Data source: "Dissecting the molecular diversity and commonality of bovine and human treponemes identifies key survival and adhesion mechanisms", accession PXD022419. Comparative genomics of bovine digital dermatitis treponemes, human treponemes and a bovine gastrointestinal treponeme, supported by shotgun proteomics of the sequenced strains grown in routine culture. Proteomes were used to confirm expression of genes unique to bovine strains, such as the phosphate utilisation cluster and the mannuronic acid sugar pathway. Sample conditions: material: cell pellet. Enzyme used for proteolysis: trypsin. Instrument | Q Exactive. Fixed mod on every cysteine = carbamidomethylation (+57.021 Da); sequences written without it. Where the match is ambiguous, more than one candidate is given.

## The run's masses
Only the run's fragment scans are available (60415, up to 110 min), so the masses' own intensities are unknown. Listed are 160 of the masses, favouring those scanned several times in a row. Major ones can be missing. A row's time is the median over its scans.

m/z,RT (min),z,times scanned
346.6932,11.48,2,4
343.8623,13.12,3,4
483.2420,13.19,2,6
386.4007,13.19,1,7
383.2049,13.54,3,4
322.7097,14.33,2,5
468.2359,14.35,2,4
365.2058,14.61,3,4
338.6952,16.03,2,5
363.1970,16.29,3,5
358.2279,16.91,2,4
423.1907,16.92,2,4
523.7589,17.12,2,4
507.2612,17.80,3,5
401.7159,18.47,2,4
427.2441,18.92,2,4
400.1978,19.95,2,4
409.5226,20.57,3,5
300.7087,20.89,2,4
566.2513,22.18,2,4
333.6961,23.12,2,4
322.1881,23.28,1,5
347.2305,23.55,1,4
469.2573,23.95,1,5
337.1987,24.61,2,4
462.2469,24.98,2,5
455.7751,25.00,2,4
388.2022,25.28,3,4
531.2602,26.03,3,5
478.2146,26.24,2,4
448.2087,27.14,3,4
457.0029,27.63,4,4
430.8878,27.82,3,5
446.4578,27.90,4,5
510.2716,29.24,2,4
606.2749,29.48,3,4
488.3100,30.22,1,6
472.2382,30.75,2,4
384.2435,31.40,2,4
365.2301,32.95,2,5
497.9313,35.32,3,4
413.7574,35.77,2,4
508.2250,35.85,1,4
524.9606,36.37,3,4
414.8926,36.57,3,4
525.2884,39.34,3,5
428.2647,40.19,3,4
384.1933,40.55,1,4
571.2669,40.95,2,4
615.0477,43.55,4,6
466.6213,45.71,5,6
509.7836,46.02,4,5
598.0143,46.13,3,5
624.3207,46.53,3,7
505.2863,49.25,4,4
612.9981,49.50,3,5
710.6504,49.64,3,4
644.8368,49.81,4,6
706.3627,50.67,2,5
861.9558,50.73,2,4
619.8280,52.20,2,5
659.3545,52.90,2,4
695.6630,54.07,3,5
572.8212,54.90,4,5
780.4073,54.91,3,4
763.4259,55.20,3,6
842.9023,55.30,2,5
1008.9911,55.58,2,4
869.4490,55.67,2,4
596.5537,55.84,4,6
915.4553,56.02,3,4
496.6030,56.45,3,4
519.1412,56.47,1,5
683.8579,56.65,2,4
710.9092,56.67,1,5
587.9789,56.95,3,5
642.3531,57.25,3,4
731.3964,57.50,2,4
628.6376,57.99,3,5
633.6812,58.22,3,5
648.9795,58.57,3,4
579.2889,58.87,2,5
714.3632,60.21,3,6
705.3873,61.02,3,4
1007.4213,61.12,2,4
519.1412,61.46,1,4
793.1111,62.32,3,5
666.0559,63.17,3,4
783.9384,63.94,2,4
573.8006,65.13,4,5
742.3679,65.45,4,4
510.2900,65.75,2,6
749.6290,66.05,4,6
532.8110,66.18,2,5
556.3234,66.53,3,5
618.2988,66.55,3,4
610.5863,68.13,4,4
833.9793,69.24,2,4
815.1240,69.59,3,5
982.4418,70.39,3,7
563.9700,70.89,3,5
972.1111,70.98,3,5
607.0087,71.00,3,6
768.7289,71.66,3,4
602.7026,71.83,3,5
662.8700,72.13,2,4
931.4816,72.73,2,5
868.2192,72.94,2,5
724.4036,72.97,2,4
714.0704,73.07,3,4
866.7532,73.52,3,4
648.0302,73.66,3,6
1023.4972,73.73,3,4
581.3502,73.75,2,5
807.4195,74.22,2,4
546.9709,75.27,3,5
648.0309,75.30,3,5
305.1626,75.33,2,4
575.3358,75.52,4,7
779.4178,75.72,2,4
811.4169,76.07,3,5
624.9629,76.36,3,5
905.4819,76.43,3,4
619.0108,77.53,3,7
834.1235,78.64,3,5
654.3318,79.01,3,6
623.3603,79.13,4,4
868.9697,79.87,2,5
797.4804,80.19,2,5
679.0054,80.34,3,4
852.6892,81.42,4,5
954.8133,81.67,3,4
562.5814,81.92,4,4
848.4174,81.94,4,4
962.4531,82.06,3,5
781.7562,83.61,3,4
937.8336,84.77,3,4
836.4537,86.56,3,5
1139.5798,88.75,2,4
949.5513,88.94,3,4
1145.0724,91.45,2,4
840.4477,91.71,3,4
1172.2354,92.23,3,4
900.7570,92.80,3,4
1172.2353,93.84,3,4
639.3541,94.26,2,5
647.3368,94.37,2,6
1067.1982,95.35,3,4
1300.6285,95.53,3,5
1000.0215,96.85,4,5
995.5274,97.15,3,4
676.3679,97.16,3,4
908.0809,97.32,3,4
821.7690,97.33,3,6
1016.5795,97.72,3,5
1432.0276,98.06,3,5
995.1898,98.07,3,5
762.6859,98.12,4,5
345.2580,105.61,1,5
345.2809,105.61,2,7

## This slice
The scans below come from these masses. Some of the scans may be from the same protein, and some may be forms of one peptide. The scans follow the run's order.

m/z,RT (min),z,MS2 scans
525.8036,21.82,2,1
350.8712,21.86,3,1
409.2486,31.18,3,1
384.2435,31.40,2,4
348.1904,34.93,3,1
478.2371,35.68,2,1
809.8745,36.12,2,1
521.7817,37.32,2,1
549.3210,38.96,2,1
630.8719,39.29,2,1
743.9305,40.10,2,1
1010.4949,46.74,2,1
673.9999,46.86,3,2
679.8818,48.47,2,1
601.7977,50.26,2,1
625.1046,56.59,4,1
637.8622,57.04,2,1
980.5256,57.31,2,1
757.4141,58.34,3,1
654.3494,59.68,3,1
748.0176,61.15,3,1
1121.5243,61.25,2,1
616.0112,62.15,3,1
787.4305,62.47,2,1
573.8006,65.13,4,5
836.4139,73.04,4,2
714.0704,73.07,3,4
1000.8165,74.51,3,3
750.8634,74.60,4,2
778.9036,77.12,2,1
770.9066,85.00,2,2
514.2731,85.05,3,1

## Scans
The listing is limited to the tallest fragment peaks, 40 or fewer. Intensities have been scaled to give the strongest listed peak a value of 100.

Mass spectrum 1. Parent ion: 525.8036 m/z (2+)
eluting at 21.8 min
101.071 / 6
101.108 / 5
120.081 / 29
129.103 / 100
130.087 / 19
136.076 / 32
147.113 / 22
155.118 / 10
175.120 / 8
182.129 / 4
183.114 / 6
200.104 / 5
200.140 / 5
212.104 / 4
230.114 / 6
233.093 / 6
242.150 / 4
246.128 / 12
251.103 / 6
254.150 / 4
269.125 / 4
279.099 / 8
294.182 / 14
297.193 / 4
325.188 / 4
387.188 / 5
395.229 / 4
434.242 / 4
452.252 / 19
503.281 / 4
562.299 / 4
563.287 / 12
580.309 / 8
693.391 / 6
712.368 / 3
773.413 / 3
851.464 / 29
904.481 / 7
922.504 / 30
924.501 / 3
Fragment ions:
mz,ion
147.113,y1 +K
294.182,y2 +F
395.229,y3 +T
452.252,y4 +G
580.309,y5 +Q
693.391,y6 +I
851.464,y8 +GT
922.504,y9 +A
200.140,b2 +KA
129.103,y1-H2O
130.087,y1-NH3
434.242,y4-H2O
562.299,y5-H2O
563.287,y5-NH3
182.129,b2-H2O
183.114,b2-NH3
101.108,a1
212.104,int. AGT-H2O
230.114,int. AGT
242.150,int. IQ
101.071,immonium Q
120.081,immonium F
Rank 1: KAGTIQGTFK
Probability correct: 99%

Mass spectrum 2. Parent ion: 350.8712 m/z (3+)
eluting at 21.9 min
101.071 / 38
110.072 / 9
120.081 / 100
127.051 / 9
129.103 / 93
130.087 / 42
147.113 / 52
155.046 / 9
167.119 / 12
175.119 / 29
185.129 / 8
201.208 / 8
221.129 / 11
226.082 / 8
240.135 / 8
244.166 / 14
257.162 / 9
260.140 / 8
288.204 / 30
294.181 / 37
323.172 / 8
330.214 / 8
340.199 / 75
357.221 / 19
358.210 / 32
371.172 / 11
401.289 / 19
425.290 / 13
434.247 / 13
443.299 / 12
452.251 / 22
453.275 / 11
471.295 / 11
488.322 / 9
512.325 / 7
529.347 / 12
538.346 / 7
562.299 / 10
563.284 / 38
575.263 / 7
Same neutral mass as scan 1, in a different charge state and at about the same time. Shared peaks include that scan's y1, y2 and y4.
Fragment ions:
mz,ion
147.113,y1 +K
294.181,y2 +F
452.251,y4 +GT
257.162,b3 +KAG
358.210,b4 +T
471.295,b5 +I
129.103,y1-H2O
130.087,y1-NH3
562.299,y5-H2O
563.284,y5-NH3
240.135,b3-NH3
340.199,b4-H2O
330.214,a4
443.299,a5
101.071,immonium Q
120.081,immonium F
Rank 1: KAGTIQGTFK
Probability correct: 99%

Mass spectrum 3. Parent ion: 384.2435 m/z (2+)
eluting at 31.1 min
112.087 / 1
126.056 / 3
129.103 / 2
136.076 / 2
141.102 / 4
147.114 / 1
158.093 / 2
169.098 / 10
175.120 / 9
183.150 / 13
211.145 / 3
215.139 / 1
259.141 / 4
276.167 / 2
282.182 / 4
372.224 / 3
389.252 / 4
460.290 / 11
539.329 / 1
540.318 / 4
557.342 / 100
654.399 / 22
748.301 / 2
Fragment ions:
mz,ion
175.120,y1 +R
276.167,y2 +T
389.252,y3 +L
460.290,y4 +A
557.342,y5 +P
654.399,y6 +P
211.145,b2 +LP
158.093,y1-NH3
259.141,y2-NH3
372.224,y3-NH3
539.329,y5-H2O
540.318,y5-NH3
183.150,a2
141.102,int. PA-CO
169.098,int. PA
215.139,int. LT
282.182,int. PAL
112.087,immonium R-NH3
Rank 1: LPPALTR
Probability correct: 99%

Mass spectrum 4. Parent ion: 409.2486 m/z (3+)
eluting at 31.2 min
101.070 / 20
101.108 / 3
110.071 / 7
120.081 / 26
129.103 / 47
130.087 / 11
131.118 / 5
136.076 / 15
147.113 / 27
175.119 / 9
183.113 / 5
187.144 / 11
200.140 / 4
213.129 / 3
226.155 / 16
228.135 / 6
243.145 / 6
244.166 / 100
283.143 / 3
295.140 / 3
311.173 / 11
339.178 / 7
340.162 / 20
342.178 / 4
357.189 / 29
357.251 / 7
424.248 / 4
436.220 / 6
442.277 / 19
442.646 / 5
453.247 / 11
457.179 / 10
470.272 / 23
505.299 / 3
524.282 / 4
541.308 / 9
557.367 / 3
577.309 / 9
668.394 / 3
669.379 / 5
Fragment ions:
mz,ion
147.113,y1 +K
244.166,y2 +P
357.251,y3 +I
557.367,y5 +VT
243.145,b2 +KN
357.189,b3 +N
470.272,b4 +I
541.308,b5 +A
129.103,y1-H2O
130.087,y1-NH3
226.155,y2-H2O
668.394,y6-NH3
339.178,b3-H2O
340.162,b3-NH3
453.247,b4-NH3
524.282,b5-NH3
101.108,a1
442.277,a4
200.140,int. NI-CO
228.135,int. NI
342.178,int. NNI
101.070,immonium Q
Rank 1: KNNIAQVTIPK
Probability correct: 99%

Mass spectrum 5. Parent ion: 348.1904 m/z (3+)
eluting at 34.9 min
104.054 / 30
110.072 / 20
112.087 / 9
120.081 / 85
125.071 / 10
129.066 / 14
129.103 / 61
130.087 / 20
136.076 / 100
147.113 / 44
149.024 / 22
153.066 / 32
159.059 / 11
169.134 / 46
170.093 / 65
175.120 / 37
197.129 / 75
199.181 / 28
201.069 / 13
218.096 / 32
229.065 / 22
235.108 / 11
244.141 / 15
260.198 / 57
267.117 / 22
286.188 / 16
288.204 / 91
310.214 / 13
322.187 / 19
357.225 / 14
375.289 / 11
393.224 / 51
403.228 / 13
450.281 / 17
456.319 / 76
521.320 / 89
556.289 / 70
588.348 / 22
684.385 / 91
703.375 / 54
Fragment ions:
mz,ion
147.113,y1 +K
450.281,y3 +FR
521.320,y4 +A
684.385,y5 +Y
129.103,y1-H2O
130.087,y1-NH3
286.188,y2-NH3
104.054,immonium M
112.087,immonium R-NH3
120.081,immonium F
136.076,immonium Y
Rank 1: INMYAFRK
Probability correct: 50%
Not ruled out: KINMYAFR 30%; another sequence or form 20%
The fragments do not clearly separate these candidates.

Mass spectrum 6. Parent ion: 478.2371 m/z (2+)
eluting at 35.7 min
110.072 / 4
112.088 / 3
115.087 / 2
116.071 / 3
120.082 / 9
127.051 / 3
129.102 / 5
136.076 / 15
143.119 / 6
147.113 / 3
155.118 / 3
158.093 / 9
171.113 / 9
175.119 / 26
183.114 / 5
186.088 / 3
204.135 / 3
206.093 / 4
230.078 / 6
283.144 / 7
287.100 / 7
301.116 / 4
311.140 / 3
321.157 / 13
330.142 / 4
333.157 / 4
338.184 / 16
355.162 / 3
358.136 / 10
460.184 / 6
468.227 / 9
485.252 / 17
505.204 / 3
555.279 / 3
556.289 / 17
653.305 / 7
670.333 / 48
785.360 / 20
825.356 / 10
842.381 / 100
Fragment ions:
mz,ion
175.119,y1 +R
338.184,y2 +Y
485.252,y3 +F
556.289,y4 +A
670.333,y5 +N
785.360,y6 +D
842.381,y7 +G
171.113,b2 +IG
158.093,y1-NH3
321.157,y2-NH3
468.227,y3-NH3
653.305,y5-NH3
825.356,y7-NH3
143.119,a2
186.088,int. NA
230.078,int. DN
283.144,int. FY-CO
287.100,int. GDN
301.116,int. DNA
311.140,int. FY
333.157,int. NAF
358.136,int. GDNA
112.088,immonium R-NH3
120.082,immonium F
136.076,immonium Y
Rank 1: IGDNAFYR
Probability correct: 99%

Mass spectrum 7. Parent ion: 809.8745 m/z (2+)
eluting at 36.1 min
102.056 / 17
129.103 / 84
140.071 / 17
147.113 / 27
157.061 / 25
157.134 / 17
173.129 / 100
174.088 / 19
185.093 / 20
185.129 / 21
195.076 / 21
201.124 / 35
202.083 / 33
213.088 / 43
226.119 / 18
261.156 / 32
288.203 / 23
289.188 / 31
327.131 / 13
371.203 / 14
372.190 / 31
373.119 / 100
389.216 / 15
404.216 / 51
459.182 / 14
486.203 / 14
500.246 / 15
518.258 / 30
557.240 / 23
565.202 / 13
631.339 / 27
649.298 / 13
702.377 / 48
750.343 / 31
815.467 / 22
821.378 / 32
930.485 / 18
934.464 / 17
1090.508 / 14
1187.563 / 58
Fragment ions:
mz,ion
147.113,y1 +K
261.156,y2 +N
389.216,y3 +Q
518.258,y4 +E
631.339,y5 +L
702.377,y6 +A
815.467,y7 +I
930.485,y8 +D
1090.508,y9 +C
1187.563,y10 +P
129.103,y1-H2O
371.203,y3-H2O
372.190,y3-NH3
500.246,y4-H2O
213.088,b2-H2O
327.131,b3-H2O
102.056,a1
373.119,int. PCD
486.203,int. PCDI
557.240,int. PCDIA
Rank 1: ETNSPCDIALEQNK
Probability correct: 99%

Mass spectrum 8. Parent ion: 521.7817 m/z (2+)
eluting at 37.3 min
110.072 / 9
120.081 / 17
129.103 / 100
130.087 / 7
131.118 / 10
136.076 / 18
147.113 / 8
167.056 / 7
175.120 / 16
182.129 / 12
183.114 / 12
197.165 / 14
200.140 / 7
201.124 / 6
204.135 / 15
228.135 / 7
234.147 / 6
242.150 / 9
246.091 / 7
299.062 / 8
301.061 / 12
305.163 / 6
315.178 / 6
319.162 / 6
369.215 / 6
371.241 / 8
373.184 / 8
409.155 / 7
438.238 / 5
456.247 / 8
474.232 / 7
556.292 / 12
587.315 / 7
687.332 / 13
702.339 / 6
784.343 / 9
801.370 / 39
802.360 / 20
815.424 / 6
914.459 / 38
Fragment ions:
mz,ion
175.120,y1 +R
556.292,y4 +YAF
687.332,y5 +M
801.370,y6 +N
914.459,y7 +I
305.163,y2-NH3
784.343,y6-NH3
409.155,int. NMY
120.081,immonium F
136.076,immonium Y
Rank 1: KINMYAFR
Probability correct: 99%

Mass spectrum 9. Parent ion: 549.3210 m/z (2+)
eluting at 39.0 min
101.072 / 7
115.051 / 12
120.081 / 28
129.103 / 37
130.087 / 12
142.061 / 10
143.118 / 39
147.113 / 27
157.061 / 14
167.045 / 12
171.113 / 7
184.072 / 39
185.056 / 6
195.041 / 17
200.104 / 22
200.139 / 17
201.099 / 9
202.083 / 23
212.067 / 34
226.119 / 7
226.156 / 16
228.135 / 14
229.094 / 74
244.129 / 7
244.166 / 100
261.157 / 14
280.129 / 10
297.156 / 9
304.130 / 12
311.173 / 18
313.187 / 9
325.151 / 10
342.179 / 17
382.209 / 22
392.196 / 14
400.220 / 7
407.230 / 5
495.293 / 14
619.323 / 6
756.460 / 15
Relative to scan 4, this peptide measures about 128.10 Da lighter. The peaks in common include that scan's y1 and y2. Shifted by that mass: that scan's b3 to 229.094 (b2 here), b4 to 342.179 (b3 here).
Fragment ions:
mz,ion
147.113,y1 +K
244.166,y2 +P
756.460,y7
229.094,b2 +NN
342.179,b3 +I
129.103,y1-H2O
130.087,y1-NH3
226.156,y2-H2O
212.067,b2-NH3
325.151,b3-NH3
201.099,a2
313.187,int. IAQ
400.220,int. AQVT
101.072,immonium Q
Rank 1: NNIAQVTIPK
Probability correct: 90%

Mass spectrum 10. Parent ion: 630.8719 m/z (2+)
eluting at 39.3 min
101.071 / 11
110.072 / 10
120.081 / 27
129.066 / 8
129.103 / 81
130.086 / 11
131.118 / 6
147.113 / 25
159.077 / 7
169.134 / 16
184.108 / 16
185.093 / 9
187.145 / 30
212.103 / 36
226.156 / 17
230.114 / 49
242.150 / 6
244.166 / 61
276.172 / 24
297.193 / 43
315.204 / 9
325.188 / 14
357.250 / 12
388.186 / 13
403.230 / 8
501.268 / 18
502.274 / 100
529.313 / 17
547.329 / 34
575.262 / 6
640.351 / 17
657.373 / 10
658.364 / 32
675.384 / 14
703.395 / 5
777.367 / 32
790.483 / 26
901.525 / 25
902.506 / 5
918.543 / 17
Fragment ions:
mz,ion
147.113,y1 +K
244.166,y2 +P
357.250,y3 +L
790.483,y7
918.543,y8 +Q
129.066,b2 +AG
230.114,b3 +T
129.103,y1-H2O
130.086,y1-NH3
226.156,y2-H2O
901.525,y8-NH3
212.103,b3-H2O
325.188,b4-H2O
101.071,a2
120.081,immonium F
Rank 1: AGTIQGTFKLPK
Probability correct: 99%

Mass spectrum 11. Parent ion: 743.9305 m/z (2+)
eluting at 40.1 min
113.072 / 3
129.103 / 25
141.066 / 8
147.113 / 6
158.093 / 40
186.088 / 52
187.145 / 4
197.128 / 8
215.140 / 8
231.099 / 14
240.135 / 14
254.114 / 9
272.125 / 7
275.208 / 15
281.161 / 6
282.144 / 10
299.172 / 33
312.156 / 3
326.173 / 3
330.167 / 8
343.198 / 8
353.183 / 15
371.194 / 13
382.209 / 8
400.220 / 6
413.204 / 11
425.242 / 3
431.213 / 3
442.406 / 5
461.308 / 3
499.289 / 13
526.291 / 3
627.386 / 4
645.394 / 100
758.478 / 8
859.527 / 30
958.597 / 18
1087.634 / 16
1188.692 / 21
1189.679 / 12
Fragment ions:
mz,ion
147.113,y1 +K
275.208,y2 +K
461.308,y4 +SV
645.394,y6 +PS
758.478,y7 +I
859.527,y8 +T
958.597,y9 +V
1087.634,y10 +E
1188.692,y11 +T
186.088,b2 +NA
299.172,b3 +L
400.220,b4 +T
129.103,y1-H2O
627.386,y6-H2O
281.161,b3-H2O
282.144,b3-NH3
382.209,b4-H2O
158.093,a2
187.145,int. LT-CO
197.128,int. LT-H2O
215.140,int. LT
231.099,int. TE
254.114,int. PSS-H2O
272.125,int. PSS
312.156,int. TEV-H2O
330.167,int. TEV
371.194,int. PSSV
431.213,int. TEVT
499.289,int. PSSVK
Rank 1: NALTEVTIPSSVKK
Probability correct: 99%

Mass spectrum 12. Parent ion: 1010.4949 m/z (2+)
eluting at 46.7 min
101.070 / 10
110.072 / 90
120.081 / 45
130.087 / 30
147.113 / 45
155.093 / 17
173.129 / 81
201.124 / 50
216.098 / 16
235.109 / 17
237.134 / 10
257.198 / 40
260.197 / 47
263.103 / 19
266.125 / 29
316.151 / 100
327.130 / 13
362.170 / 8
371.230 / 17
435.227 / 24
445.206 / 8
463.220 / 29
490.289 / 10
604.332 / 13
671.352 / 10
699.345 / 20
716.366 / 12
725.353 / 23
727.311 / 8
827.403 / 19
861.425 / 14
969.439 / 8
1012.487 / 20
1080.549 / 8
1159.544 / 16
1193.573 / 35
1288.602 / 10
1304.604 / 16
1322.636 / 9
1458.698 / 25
Fragment ions:
mz,ion
147.113,y1 +K
260.197,y2 +I
490.289,y4 +TE
604.332,y5 +N
861.425,y7 +EQ
1193.573,y10 +NAF
1458.698,y12 +HQ
201.124,b2 +TV
316.151,b3 +D
463.220,b4 +F
699.345,b6 +VH
827.403,b7 +Q
1012.487,b9 +NA
1159.544,b10 +F
1288.602,b11 +E
130.087,y1-NH3
371.230,y3-H2O
1304.604,y11-NH3
445.206,b4-H2O
173.129,a2
435.227,a4
671.352,a6
216.098,int. NT
235.109,int. DF-CO
237.134,int. VH
263.103,int. DF
266.125,int. HQ
362.170,int. VDF
101.070,immonium Q
110.072,immonium H
120.081,immonium F
Rank 1: TVDFVHQNAFEQNTEIK
Probability correct: 99%

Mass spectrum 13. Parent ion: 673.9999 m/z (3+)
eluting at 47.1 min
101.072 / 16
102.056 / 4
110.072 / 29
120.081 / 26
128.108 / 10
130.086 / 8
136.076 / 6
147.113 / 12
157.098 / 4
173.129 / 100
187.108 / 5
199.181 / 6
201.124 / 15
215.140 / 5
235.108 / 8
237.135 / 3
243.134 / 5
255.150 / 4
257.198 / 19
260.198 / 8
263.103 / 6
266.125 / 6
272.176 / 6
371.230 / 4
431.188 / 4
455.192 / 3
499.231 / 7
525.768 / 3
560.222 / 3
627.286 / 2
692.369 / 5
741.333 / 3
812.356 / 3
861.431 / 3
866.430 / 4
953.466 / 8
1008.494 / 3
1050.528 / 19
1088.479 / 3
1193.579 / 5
Same neutral mass as scan 12, in a different charge state and at about the same time. Shared peaks include that scan's b2, y1, y2, y7 and y10.
Fragment ions:
mz,ion
147.113,y1 +K
260.198,y2 +I
861.431,y7
1008.494,y8 +F
1193.579,y10 +NA
201.124,b2 +TV
130.086,y1-NH3
371.230,y3-H2O
237.135,y4-NH3 2+
173.129,a2
215.140,int. EI-CO
235.108,int. DF-CO
243.134,int. EI
263.103,int. DF
266.125,int. HQ
499.231,int. DFVH
101.072,immonium Q
102.056,immonium E
110.072,immonium H
120.081,immonium F
Rank 1: TVDFVHQNAFEQNTEIK
Probability correct: 90%

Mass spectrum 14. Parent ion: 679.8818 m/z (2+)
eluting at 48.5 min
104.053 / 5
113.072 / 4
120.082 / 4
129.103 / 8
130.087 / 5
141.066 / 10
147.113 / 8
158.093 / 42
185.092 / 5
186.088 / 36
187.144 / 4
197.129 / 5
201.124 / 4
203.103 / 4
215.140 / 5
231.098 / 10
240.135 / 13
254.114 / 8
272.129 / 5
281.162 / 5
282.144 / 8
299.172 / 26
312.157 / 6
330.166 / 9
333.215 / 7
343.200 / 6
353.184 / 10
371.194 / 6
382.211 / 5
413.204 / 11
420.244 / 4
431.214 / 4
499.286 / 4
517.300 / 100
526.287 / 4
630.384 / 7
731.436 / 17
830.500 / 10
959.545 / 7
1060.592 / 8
Against scan 11, the neutral mass is about 128.10 Da lighter. The peaks in common include scan 11's b2, b3 and y1. Shifted by that mass: scan 11's y4 to 333.215 (y3 here), y6 to 517.300 (y5 here), y7 to 630.384 (y6 here), y8 to 731.436 (y7 here), y9 to 830.500 (y8 here).
Fragment ions:
mz,ion
147.113,y1 +K
333.215,y3 +SV
420.244,y4 +S
517.300,y5 +P
630.384,y6 +I
731.436,y7 +T
830.500,y8 +V
959.545,y9 +E
1060.592,y10 +T
186.088,b2 +NA
299.172,b3 +L
129.103,y1-H2O
130.087,y1-NH3
499.286,y5-H2O
281.162,b3-H2O
282.144,b3-NH3
382.211,b4-H2O
158.093,a2
185.092,int. PS
187.144,int. LT-CO
197.129,int. LT-H2O
201.124,int. VT
203.103,int. TE-CO
215.140,int. LT
231.098,int. TE
312.157,int. TEV-H2O
330.166,int. TEV
371.194,int. PSSV
431.214,int. TEVT
Rank 1: NALTEVTIPSSVK
Probability correct: 99%

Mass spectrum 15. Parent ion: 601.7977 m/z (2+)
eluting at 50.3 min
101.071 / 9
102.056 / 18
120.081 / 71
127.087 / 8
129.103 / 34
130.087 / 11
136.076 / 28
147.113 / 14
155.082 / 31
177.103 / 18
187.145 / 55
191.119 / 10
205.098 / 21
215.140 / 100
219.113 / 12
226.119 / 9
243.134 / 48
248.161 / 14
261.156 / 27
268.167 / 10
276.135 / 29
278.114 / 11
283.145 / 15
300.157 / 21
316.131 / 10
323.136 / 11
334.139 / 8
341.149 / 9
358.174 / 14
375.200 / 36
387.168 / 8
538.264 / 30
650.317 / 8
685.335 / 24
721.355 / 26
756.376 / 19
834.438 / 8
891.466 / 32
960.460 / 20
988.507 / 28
Fragment ions:
mz,ion
147.113,y1 +K
261.156,y2 +N
375.200,y3 +N
538.264,y4 +Y
685.335,y5 +F
756.376,y6 +A
960.460,y8 +GF
243.134,b2 +IE
300.157,b3 +G
129.103,y1-H2O
130.087,y1-NH3
358.174,y3-NH3
215.140,a2
177.103,int. GF-CO
191.119,int. FA-CO
205.098,int. GF
219.113,int. FA
276.135,int. GFA
278.114,int. YN
316.131,int. EGF-H2O
334.139,int. EGF
102.056,immonium E
120.081,immonium F
136.076,immonium Y
Rank 1: IEGFAFYNNK
Probability correct: 99%
Likely co-fragmented peptide: TLPGIACLETK/2 at m/z 601.83, with y2 248.161, y5 650.317, y6 721.355, y7 834.438, y8 891.466

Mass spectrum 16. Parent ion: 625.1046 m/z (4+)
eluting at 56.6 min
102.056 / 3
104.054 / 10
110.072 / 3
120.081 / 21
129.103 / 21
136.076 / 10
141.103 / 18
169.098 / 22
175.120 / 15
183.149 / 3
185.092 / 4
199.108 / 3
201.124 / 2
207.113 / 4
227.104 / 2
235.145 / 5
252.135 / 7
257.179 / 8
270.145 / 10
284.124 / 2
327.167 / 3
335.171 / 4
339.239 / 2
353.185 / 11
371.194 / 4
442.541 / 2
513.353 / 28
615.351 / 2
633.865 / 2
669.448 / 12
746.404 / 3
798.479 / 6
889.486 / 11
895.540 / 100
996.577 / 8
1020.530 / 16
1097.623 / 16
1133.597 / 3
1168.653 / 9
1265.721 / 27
Fragment ions:
mz,ion
175.120,y1 +R
513.353,y4 +PIK
257.179,y4 2+
669.448,y6 +GV
798.479,y7 +E
895.540,y8 +P
996.577,y9 +T
1097.623,y10 +T
1168.653,y11 +A
1265.721,y12 +P
889.486,b8
1020.530,b9 +M
1133.597,b10 +I
141.103,int. PA-CO
169.098,int. PA
199.108,int. TP
227.104,int. PE
252.135,int. PAT-H2O
270.145,int. PAT
284.124,int. PEG
339.239,int. PIK
371.194,int. PATT
102.056,immonium E
104.054,immonium M
120.081,immonium F
Rank 1: VKLQGFTDMIVPATTPEGVPIKR
Probability correct: 99%

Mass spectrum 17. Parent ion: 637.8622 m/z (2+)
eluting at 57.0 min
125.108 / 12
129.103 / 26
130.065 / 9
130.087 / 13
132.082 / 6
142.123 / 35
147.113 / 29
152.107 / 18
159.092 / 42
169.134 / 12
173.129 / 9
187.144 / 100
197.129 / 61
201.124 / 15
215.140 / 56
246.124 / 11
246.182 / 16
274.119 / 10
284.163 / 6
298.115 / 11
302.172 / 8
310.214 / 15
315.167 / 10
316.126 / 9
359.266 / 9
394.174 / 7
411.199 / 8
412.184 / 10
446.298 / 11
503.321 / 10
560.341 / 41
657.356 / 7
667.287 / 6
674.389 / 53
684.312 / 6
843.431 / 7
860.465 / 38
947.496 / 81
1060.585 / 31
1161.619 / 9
Fragment ions:
mz,ion
147.113,y1 +K
246.182,y2 +V
359.266,y3 +L
446.298,y4 +S
503.321,y5 +G
560.341,y6 +G
674.389,y7 +N
860.465,y8 +W
947.496,y9 +S
1060.585,y10 +L
1161.619,y11 +T
215.140,b2 +LT
129.103,y1-H2O
130.087,y1-NH3
657.356,y7-NH3
843.431,y8-NH3
197.129,b2-H2O
310.214,b3-H2O
187.144,a2
173.129,int. LS-CO
201.124,int. LS
246.124,int. SW-CO
274.119,int. SW
284.163,int. TLS-H2O
302.172,int. TLS
315.167,int. GGSL
316.126,int. NGGS
159.092,immonium W
Rank 1: LTLSWNGGSLVK
Probability correct: 99%

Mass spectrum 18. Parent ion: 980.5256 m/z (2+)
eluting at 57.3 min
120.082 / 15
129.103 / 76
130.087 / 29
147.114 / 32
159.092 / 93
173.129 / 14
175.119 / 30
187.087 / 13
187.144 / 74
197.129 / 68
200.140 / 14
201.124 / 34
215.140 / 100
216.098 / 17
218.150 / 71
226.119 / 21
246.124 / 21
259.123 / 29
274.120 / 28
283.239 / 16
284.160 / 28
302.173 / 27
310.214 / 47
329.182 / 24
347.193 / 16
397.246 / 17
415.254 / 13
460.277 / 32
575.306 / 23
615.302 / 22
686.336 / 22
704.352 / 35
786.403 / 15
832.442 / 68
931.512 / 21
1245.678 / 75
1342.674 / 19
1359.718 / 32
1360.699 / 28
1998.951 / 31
Compared with scan 17, the neutral mass is about 685.33 Da heavier. Recurring here: that scan's b2 and y1. Moved by the same mass: scan 17's y2 to 931.512 (y8 here), y6 to 1245.678 (y12 here), y7 to 1359.718 (y13 here).
Fragment ions:
mz,ion
147.114,y1 +K
218.150,y2 +A
347.193,y3 +E
460.277,y4 +L
575.306,y5 +D
704.352,y6 +E
832.442,y7 +K
931.512,y8 +V
1245.678,y12
1359.718,y13 +N
215.140,b2 +LT
415.254,b4 +LS
129.103,y1-H2O
130.087,y1-NH3
200.140,y2-H2O
201.124,y2-NH3
329.182,y3-H2O
686.336,y6-H2O
1342.674,y13-NH3
197.129,b2-H2O
310.214,b3-H2O
397.246,b4-H2O
187.144,a2
246.124,int. SW-CO
274.120,int. SW
284.160,int. TLS-H2O
302.173,int. TLS
159.092,immonium W
Rank 1: LTLSWNGGSLVKEDLEAK
Probability correct: 99%

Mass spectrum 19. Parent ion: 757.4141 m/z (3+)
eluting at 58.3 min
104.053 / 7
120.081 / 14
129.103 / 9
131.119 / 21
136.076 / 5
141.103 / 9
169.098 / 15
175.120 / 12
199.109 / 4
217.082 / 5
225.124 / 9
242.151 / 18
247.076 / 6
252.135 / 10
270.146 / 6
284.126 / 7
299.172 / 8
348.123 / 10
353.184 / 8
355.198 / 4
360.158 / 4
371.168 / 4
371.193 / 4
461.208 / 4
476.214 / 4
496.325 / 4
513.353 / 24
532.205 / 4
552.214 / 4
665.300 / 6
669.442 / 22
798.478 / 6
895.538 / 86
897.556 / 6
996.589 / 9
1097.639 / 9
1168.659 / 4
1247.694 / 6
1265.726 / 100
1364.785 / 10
Against scan 16, the neutral mass is about 227.17 Da lighter. The peaks in common include scan 16's y1, y4, y6, y7, y8, y9, y10 and y12.
Fragment ions:
mz,ion
175.120,y1 +R
513.353,y4 +PIK
669.442,y6 +GV
798.478,y7 +E
895.538,y8 +P
996.589,y9 +T
1097.639,y10 +T
1265.726,y12 +PA
1364.785,y13 +V
242.151,b2 +LQ
299.172,b3 +G
496.325,y4-NH3
225.124,b2-NH3
141.103,int. PA-CO
169.098,int. PA
199.109,int. TP
217.082,int. TD
247.076,int. DM
252.135,int. PAT-H2O
270.146,int. PAT
284.126,int. PEG
348.123,int. TDM
360.158,int. DMI
371.193,int. PATT
461.208,int. TDMI
104.053,immonium M
120.081,immonium F
Rank 1: LQGFTDMIVPATTPEGVPIKR
Probability correct: 99%

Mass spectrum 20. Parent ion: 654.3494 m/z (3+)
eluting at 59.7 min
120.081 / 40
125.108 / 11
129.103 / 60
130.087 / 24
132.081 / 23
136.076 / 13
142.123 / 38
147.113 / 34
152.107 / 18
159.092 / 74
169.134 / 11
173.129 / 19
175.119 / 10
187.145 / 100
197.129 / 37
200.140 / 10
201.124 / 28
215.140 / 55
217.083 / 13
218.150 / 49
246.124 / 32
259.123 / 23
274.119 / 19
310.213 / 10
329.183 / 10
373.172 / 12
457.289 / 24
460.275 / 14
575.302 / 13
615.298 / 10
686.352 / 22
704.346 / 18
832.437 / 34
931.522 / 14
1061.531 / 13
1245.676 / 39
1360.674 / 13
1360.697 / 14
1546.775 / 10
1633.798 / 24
Relative to scan 18, the neutral mass is about 0.99 Da heavier. The peaks in common include scan 18's y1, y2, y4, y5, y6, y7, y8 and y12. Moved by the same mass: scan 18's y13 to 1360.697.
Fragment ions:
mz,ion
147.113,y1 +K
218.150,y2 +A
460.275,y4 +LE
575.302,y5 +D
704.346,y6 +E
832.437,y7 +K
931.522,y8 +V
1245.676,y12
1360.697,y13 +N(deam)
1546.775,y14 +W
1633.798,y15 +S
215.140,b2 +LT
129.103,y1-H2O
130.087,y1-NH3
200.140,y2-H2O
201.124,y2-NH3
329.183,y3-H2O
197.129,b2-H2O
310.213,b3-H2O
187.145,a2
246.124,int. SW-CO
274.119,int. SW
373.172,int. KED
159.092,immonium W
Rank 1: LTLSWN(deam)GGSLVKEDLEAK
Probability correct: 98%

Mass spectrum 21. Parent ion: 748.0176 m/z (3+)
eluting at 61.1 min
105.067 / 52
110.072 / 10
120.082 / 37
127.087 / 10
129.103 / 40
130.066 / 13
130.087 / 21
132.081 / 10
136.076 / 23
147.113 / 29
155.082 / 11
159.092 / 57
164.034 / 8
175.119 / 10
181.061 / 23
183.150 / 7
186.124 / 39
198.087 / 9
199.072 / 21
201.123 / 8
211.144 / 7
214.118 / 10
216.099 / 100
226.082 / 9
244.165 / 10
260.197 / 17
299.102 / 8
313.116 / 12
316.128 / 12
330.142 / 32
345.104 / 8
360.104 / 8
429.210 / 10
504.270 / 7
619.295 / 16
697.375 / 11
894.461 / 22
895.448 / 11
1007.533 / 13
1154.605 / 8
Fragment ions:
mz,ion
147.113,y1 +K
260.197,y2 +I
504.270,y4 +DE
619.295,y5 +D
894.461,y7 +FK
1154.605,y9 +FI
216.099,b2 +SQ
330.142,b3 +N
429.210,b4 +V
129.103,y1-H2O
130.087,y1-NH3
198.087,b2-H2O
199.072,b2-NH3
313.116,b3-NH3
186.124,int. NV-CO
214.118,int. NV
316.128,int. WE
345.104,int. NDD
360.104,int. DDE
120.082,immonium F
159.092,immonium W
Rank 1: SQNVWENDDFIFKDDEIK
Probability correct: 99%

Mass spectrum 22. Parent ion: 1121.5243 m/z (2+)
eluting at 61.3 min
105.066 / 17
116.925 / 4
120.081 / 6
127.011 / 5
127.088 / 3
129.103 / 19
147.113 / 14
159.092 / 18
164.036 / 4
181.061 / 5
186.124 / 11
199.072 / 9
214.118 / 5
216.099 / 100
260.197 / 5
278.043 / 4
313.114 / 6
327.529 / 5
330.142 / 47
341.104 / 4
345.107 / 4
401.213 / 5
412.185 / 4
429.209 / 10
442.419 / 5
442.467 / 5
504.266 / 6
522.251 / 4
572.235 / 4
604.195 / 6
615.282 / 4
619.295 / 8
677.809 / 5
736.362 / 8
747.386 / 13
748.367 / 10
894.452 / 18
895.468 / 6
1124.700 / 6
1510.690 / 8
The same neutral mass as scan 21, in a different charge state and at about the same time. Recurring here: scan 21's b2, b3, b4, y1, y2, y4, y5 and y7.
Fragment ions:
mz,ion
147.113,y1 +K
260.197,y2 +I
504.266,y4 +DE
619.295,y5 +D
747.386,y6 +K
894.452,y7 +F
216.099,b2 +SQ
330.142,b3 +N
429.209,b4 +V
615.282,b5 +W
129.103,y1-H2O
199.072,b2-NH3
313.114,b3-NH3
412.185,b4-NH3
401.213,a4
186.124,int. NV-CO
214.118,int. NV
345.107,int. NDD
120.081,immonium F
159.092,immonium W
Rank 1: SQNVWENDDFIFKDDEIK
Probability correct: 99%

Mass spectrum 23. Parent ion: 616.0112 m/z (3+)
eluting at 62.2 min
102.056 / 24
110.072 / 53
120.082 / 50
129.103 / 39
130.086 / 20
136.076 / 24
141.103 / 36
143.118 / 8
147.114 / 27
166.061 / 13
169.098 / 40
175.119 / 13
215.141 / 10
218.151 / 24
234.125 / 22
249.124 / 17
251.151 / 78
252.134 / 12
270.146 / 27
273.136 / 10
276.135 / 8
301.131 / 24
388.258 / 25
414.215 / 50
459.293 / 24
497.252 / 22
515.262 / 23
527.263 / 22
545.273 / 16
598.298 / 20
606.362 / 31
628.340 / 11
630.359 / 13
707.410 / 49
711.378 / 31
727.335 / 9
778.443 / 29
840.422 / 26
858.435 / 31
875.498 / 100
Fragment ions:
mz,ion
147.114,y1 +K
218.151,y2 +A
388.258,y4 +GI
459.293,y5 +A
606.362,y6 +F
707.410,y7 +T
778.443,y8 +A
875.498,y9 +P
251.151,b2 +IH
414.215,b3 +Y
515.262,b4 +T
628.340,b5 +L
858.435,b7 +TE
129.103,y1-H2O
130.086,y1-NH3
497.252,b4-H2O
711.378,b6-H2O
840.422,b7-H2O
141.103,int. PA-CO
169.098,int. PA
215.141,int. TL
249.124,int. TF
252.134,int. PAT-H2O
270.146,int. PAT
273.136,int. HY-CO
276.135,int. FAG
301.131,int. HY
545.273,int. PATFAG
102.056,immonium E
110.072,immonium H
120.082,immonium F
136.076,immonium Y
Rank 1: IHYTLTELPATFAGIAK
Probability correct: 99%

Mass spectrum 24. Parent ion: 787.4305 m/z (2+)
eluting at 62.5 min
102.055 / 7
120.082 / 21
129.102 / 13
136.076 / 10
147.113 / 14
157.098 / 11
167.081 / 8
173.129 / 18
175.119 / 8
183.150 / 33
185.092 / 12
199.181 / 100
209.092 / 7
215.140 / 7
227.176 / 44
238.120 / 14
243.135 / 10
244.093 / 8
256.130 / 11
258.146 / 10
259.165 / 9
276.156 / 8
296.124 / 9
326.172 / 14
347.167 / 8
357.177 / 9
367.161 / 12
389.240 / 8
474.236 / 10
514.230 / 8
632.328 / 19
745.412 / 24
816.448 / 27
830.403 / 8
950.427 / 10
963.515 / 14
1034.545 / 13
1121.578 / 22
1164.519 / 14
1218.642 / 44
Fragment ions:
mz,ion
147.113,y1 +K
276.156,y2 +E
389.240,y3 +L
632.328,y5 +NE
745.412,y6 +L
816.448,y7 +A
963.515,y8 +F
1121.578,y10 +SA
1218.642,y11 +P
227.176,b2 +II
129.102,y1-H2O
258.146,y2-H2O
199.181,a2
157.098,int. PS-CO
167.081,int. PS-H2O
185.092,int. PS
215.140,int. IE-CO
238.120,int. PSA-H2O
243.135,int. IE
244.093,int. NE
256.130,int. PSA
357.177,int. LNE
474.236,int. PSAFA
102.055,immonium E
120.082,immonium F
Rank 1: IIEPSAFALNELEK
Probability correct: 99%

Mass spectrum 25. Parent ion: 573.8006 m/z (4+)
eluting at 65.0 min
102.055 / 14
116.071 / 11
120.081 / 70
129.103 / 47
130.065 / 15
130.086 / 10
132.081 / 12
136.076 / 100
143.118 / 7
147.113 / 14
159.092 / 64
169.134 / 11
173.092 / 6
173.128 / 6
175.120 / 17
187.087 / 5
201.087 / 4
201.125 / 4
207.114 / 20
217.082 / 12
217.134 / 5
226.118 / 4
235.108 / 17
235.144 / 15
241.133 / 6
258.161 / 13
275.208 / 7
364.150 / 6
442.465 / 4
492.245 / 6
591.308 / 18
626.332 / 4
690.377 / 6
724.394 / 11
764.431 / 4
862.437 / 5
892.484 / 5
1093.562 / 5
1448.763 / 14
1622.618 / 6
Fragment ions:
mz,ion
147.113,y1 +K
275.208,y2 +K
764.431,y6
892.484,y7 +Q
492.245,b4
129.103,y1-H2O
130.086,y1-NH3
258.161,b2-H2O
173.092,int. AE-CO
201.087,int. AE
207.114,int. YA-CO
217.082,int. SE
235.108,int. YA
364.150,int. SEF
102.055,immonium E
120.081,immonium F
136.076,immonium Y
159.092,immonium W
Rank 1: FKSEFLWVYAEQDFNIKK
Probability correct: 90%

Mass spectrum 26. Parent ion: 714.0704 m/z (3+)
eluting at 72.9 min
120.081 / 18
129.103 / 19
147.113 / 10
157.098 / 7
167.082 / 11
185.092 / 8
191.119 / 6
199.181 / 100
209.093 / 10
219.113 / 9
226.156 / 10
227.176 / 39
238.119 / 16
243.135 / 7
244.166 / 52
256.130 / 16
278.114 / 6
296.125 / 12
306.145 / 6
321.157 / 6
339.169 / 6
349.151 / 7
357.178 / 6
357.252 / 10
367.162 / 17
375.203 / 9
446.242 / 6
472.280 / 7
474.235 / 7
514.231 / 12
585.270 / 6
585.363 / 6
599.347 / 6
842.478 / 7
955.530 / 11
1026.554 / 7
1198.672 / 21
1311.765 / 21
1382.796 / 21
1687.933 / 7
Relative to scan 24, the neutral mass is about 566.34 Da heavier. The peaks in common include scan 24's b2 and y1. Shifted by that mass: scan 24's y5 to 1198.672 (y10 here), y6 to 1311.765 (y11 here), y7 to 1382.796 (y12 here), y10 to 1687.933 (y15 here).
Fragment ions:
mz,ion
147.113,y1 +K
244.166,y2 +P
357.252,y3 +L
472.280,y4 +D
585.363,y5 +L
1198.672,y10
1311.765,y11 +L
1382.796,y12 +A
1687.933,y15 +SAF
227.176,b2 +II
129.103,y1-H2O
226.156,y2-H2O
199.181,a2
157.098,int. PS-CO
167.082,int. PS-H2O
185.092,int. PS
191.119,int. AF-CO
219.113,int. AF
238.119,int. PSA-H2O
243.135,int. IE
256.130,int. PSA
306.145,int. SAF
339.169,int. LNE-H2O
357.178,int. LNE
446.242,int. FALN
474.235,int. PSAFA
120.081,immonium F
Rank 1: IIEPSAFALNELEKLDLPK
Probability correct: 99%

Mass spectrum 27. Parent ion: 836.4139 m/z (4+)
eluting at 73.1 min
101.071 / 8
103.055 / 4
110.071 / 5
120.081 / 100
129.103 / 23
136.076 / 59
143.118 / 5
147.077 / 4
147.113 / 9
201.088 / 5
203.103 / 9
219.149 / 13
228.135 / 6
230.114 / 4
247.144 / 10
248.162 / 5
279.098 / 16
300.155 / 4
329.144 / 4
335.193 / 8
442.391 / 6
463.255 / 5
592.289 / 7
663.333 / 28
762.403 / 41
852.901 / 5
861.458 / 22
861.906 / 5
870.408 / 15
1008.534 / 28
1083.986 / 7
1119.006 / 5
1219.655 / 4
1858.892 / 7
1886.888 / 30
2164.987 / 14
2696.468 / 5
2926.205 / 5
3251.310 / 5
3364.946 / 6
Fragment ions:
mz,ion
147.113,y1 +K
248.162,y2 +T
335.193,y3 +S
463.255,y4 +Q
592.289,y5 +E
663.333,y6 +A
762.403,y7 +V
861.458,y8 +V
1008.534,y9 +F
870.408,b16 2+
1886.888,b17 +F
2164.987,b19 +YD
129.103,y1-H2O
861.906,b16-NH3 2+
1858.892,a17
201.088,int. EA
219.149,int. VF-CO
247.144,int. VF
279.098,int. YD
300.155,int. LAD
329.144,int. AEQ
101.071,immonium Q
110.071,immonium H
120.081,immonium F
136.076,immonium Y
Rank 1: VDKLADLEAHPENYSGFYDAVFVVAEQSTK
Probability correct: 90%

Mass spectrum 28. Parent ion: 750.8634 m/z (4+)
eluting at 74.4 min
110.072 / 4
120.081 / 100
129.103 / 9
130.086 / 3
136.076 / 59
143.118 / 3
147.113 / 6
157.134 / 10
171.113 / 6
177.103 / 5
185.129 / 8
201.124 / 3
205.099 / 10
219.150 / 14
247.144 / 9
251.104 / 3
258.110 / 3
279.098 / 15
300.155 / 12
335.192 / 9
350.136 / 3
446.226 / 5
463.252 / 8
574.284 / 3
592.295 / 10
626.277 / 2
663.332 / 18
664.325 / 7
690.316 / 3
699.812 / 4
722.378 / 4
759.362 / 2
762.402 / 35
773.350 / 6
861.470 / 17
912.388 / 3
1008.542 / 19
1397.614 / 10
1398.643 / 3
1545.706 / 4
Compared with scan 27, the neutral mass is about 342.20 Da lighter. The peaks in common include that scan's y1, y3, y4, y5, y6, y7, y8 and y9.
Fragment ions:
mz,ion
147.113,y1 +K
335.192,y3 +ST
463.252,y4 +Q
592.295,y5 +E
663.332,y6 +A
762.402,y7 +V
861.470,y8 +V
1008.542,y9 +F
185.129,b2 +LA
300.155,b3 +D
129.103,y1-H2O
130.086,y1-NH3
446.226,y4-NH3
574.284,y5-H2O
690.316,b13-H2O 2+
157.134,a2
143.118,int. AV-CO
171.113,int. AV
177.103,int. GF-CO
205.099,int. GF
219.150,int. VF-CO
247.144,int. VF
251.104,int. YS
258.110,int. EQ
279.098,int. YD
350.136,int. YDA
110.072,immonium H
120.081,immonium F
136.076,immonium Y
Rank 1: LADLEAHPENYSGFYDAVFVVAEQSTK
Probability correct: 90%

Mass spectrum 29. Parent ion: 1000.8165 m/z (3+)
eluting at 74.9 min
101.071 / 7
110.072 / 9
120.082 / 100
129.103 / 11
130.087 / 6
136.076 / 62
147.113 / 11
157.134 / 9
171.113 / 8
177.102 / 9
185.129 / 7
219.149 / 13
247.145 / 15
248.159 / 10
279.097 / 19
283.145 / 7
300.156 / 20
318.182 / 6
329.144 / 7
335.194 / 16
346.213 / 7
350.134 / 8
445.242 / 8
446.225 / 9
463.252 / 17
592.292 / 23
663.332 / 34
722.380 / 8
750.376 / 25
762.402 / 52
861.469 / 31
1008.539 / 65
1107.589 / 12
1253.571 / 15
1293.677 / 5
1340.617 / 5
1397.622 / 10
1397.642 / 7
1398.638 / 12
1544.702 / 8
The same neutral mass as scan 28, at another charge and at about the same time. Shared peaks include that scan's y1, y3, y4, y5, y6, y7, y8 and y9.
Fragment ions:
mz,ion
147.113,y1 +K
248.159,y2 +T
335.194,y3 +S
463.252,y4 +Q
592.292,y5 +E
663.332,y6 +A
762.402,y7 +V
861.469,y8 +V
1008.539,y9 +F
1293.677,y12 +DAV
185.129,b2 +LA
300.156,b3 +D
750.376,b7
1253.571,b11
1340.617,b12 +S
1397.642,b13 +G
1544.702,b14 +F
129.103,y1-H2O
130.087,y1-NH3
445.242,y4-H2O
446.225,y4-NH3
157.134,a2
722.380,a7
171.113,int. AV
219.149,int. VF-CO
247.145,int. VF
279.097,int. YD
318.182,int. AVF
329.144,int. AEQ
346.213,int. VFV
350.134,int. YDA
101.071,immonium Q
110.072,immonium H
120.082,immonium F
136.076,immonium Y
Rank 1: LADLEAHPENYSGFYDAVFVVAEQSTK
Probability correct: 99%

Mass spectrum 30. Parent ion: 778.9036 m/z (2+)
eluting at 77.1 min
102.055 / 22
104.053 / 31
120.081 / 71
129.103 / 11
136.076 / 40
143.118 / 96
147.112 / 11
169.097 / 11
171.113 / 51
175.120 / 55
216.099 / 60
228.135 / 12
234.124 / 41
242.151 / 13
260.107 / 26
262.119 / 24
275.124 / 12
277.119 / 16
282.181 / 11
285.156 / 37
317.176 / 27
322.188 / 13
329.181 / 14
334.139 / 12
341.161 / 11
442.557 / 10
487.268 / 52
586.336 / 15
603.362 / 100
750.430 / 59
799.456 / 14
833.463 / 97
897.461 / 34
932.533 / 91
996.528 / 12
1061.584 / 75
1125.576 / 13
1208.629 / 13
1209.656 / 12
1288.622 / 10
Fragment ions:
mz,ion
175.120,y1 +R
322.188,y2 +F
603.362,y5 +PAI
750.430,y6 +F
897.461,y7 +M(ox)
996.528,y8 +V
1125.576,y9 +E
171.113,b2 +GL
285.156,b3 +N
586.336,y5-NH3
833.463,y7-CH4SO
932.533,y8-CH4SO
1061.584,y9-CH4SO
143.118,a2
169.097,int. PA
228.135,int. LN
234.124,int. NF-CO
262.119,int. NF
277.119,int. FE
282.181,int. PAI
102.055,immonium E
104.053,immonium M
120.081,immonium F
Rank 1: GLNFEVM(ox)FPAIFR
Probability correct: 99%

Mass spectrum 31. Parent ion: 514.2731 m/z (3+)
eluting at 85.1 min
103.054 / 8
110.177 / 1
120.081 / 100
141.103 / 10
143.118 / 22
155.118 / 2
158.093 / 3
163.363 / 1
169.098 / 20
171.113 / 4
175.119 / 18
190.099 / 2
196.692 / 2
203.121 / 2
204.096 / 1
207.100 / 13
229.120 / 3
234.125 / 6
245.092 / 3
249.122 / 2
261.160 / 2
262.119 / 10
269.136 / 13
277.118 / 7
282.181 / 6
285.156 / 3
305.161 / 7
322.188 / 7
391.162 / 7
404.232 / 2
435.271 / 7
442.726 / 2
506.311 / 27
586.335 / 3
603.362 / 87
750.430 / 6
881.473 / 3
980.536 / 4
Relative to scan 30, this peptide measures about 16.00 Da lighter. Recurring here: scan 30's b2, b3, y1, y2, y5 and y6. Moved by the same mass: scan 30's y7 to 881.473, y8 to 980.536.
Fragment ions:
mz,ion
175.119,y1 +R
322.188,y2 +F
435.271,y3 +I
506.311,y4 +A
603.362,y5 +P
750.430,y6 +F
881.473,y7 +M
980.536,y8 +V
171.113,b2 +GL
285.156,b3 +N
158.093,y1-NH3
305.161,y2-NH3
586.335,y5-NH3
143.118,a2
141.103,int. PA-CO
169.098,int. PA
229.120,int. EV
234.125,int. NF-CO
249.122,int. FE-CO
261.160,int. IF
262.119,int. NF
277.118,int. FE
282.181,int. PAI
391.162,int. NFE
120.081,immonium F
Rank 1: GLNFEVMFPAIFR
Probability correct: 99%

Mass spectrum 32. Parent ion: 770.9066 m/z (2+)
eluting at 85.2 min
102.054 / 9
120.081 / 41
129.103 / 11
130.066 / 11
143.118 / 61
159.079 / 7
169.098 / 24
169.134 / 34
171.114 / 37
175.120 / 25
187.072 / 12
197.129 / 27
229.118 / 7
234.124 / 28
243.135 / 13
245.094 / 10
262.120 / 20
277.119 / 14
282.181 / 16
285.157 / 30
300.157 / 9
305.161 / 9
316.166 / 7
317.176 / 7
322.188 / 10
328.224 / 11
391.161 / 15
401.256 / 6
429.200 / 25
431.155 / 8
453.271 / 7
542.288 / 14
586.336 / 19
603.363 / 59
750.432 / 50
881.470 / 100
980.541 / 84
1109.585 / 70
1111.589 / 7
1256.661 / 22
Same neutral mass as scan 31, at another charge and at about the same time. The peaks in common include that scan's b2, b3, y1, y2, y5, y6, y7 and y8.
Fragment ions:
mz,ion
175.120,y1 +R
322.188,y2 +F
603.363,y5 +PAI
750.432,y6 +F
881.470,y7 +M
980.541,y8 +V
1109.585,y9 +E
1256.661,y10 +F
171.114,b2 +GL
285.157,b3 +N
305.161,y2-NH3
586.336,y5-NH3
143.118,a2
169.098,int. PA
229.118,int. EV
234.124,int. NF-CO
262.120,int. NF
277.119,int. FE
282.181,int. PAI
316.166,int. FPA
391.161,int. NFE
102.054,immonium E
120.081,immonium F
Rank 1: GLNFEVMFPAIFR
Probability correct: 99%

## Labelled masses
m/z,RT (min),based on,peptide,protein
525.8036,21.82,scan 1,KAGTIQGTFK,Lipoprotein (A0AAE6M8L7)
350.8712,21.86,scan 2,KAGTIQGTFK,Lipoprotein (A0AAE6M8L7)
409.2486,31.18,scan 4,KNNIAQVTIPK,Leucine-rich repeat domain-containing protein (A0A0B7GWD2)
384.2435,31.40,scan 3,LPPALTR,Leucine-rich repeat domain-containing protein (A0A0B7GWD2)
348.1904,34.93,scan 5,INMYAFRK (uncertain),-
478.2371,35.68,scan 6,IGDNAFYR,Leucine-rich repeat domain-containing protein (A0A0B7GWD2)
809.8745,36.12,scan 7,ETNSPCDIALEQNK,Lipoprotein (A0AAE6IS33)
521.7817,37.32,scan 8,KINMYAFR,Leucine-rich repeat domain-containing protein (A0A0B7GWD2)
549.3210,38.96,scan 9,NNIAQVTIPK,Leucine-rich repeat domain-containing protein (A0A0B7GWD2)
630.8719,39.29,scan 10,AGTIQGTFKLPK,Lipoprotein (A0AAE6M8L7)
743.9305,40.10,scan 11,NALTEVTIPSSVKK,Leucine-rich repeat domain-containing protein (A0A0B7GWD2)
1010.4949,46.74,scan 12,TVDFVHQNAFEQNTEIK,Leucine-rich repeat domain-containing protein (A0A0B7GWD2)
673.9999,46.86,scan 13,TVDFVHQNAFEQNTEIK,Leucine-rich repeat domain-containing protein (A0A0B7GWD2)
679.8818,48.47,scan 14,NALTEVTIPSSVK,Leucine-rich repeat domain-containing protein (A0A0B7GWD2)
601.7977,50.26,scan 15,IEGFAFYNNK,Leucine-rich repeat domain-containing protein (A0A0B7GWD2)
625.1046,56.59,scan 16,VKLQGFTDMIVPATTPEGVPIKR,Leucine-rich repeat domain-containing protein (A0A0B7GWD2)
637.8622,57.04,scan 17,LTLSWNGGSLVK,Lipoprotein (A0AAE6M8L7)
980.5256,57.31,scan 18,LTLSWNGGSLVKEDLEAK,Lipoprotein (A0AAE6M8L7)
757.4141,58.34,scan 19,LQGFTDMIVPATTPEGVPIKR,Leucine-rich repeat domain-containing protein (A0A0B7GWD2)
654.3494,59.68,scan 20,LTLSWN(deam)GGSLVKEDLEAK,Lipoprotein (A0AAE6M8L7)
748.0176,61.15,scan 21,SQNVWENDDFIFKDDEIK,Leucine-rich repeat domain-containing protein (A0A0B7GWD2)
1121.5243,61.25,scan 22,SQNVWENDDFIFKDDEIK,Leucine-rich repeat domain-containing protein (A0A0B7GWD2)
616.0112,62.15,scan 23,IHYTLTELPATFAGIAK,Lipoprotein (A0AAE6IS33)
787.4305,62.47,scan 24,IIEPSAFALNELEK,Leucine-rich repeat domain-containing protein (A0A0B7GWD2)
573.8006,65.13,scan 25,FKSEFLWVYAEQDFNIKK,Lipoprotein (A0AAE6M8L7)
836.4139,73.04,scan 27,VDKLADLEAHPENYSGFYDAVFVVAEQSTK,Lipoprotein (A0AAE6M8L7)
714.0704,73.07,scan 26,IIEPSAFALNELEKLDLPK,Leucine-rich repeat domain-containing protein (A0A0B7GWD2)
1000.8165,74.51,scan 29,LADLEAHPENYSGFYDAVFVVAEQSTK,Lipoprotein (A0AAE6M8L7)
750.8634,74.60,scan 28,LADLEAHPENYSGFYDAVFVVAEQSTK,Lipoprotein (A0AAE6M8L7)
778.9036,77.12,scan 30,GLNFEVM(ox)FPAIFR,Lipoprotein (A0AAE6M8L7)
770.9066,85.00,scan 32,GLNFEVMFPAIFR,Lipoprotein (A0AAE6M8L7)
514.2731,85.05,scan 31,GLNFEVMFPAIFR,Lipoprotein (A0AAE6M8L7)

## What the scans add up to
- Scans 1, 2, 10, 17, 18, 20, 25, 27, 28, 29, 30, 31 and 32: 8 peptides of Lipoprotein (FUT82_14450, A0AAE6M8L7, Treponema phagedenis). These scans cover residues 44-73, 79-91, 104-121 and 168-197 of its 200 residues.
- Scans 3, 4, 6, 8, 9, 11, 12, 13, 14, 15, 16, 19, 21, 22, 24 and 26: 14 peptides of Leucine-rich repeat domain-containing protein (FUT82_03380, A0A0B7GWD2, Treponema phagedenis). These scans cover residues 2-19, 29-59, 89-105, 117-135 and 148-196 of its 196 residues.
- Scans 7 and 23: 2 peptides of Lipoprotein (FUT82_04445, A0AAE6IS33, Treponema phagedenis). These scans cover residues 355-385 of its 524 residues.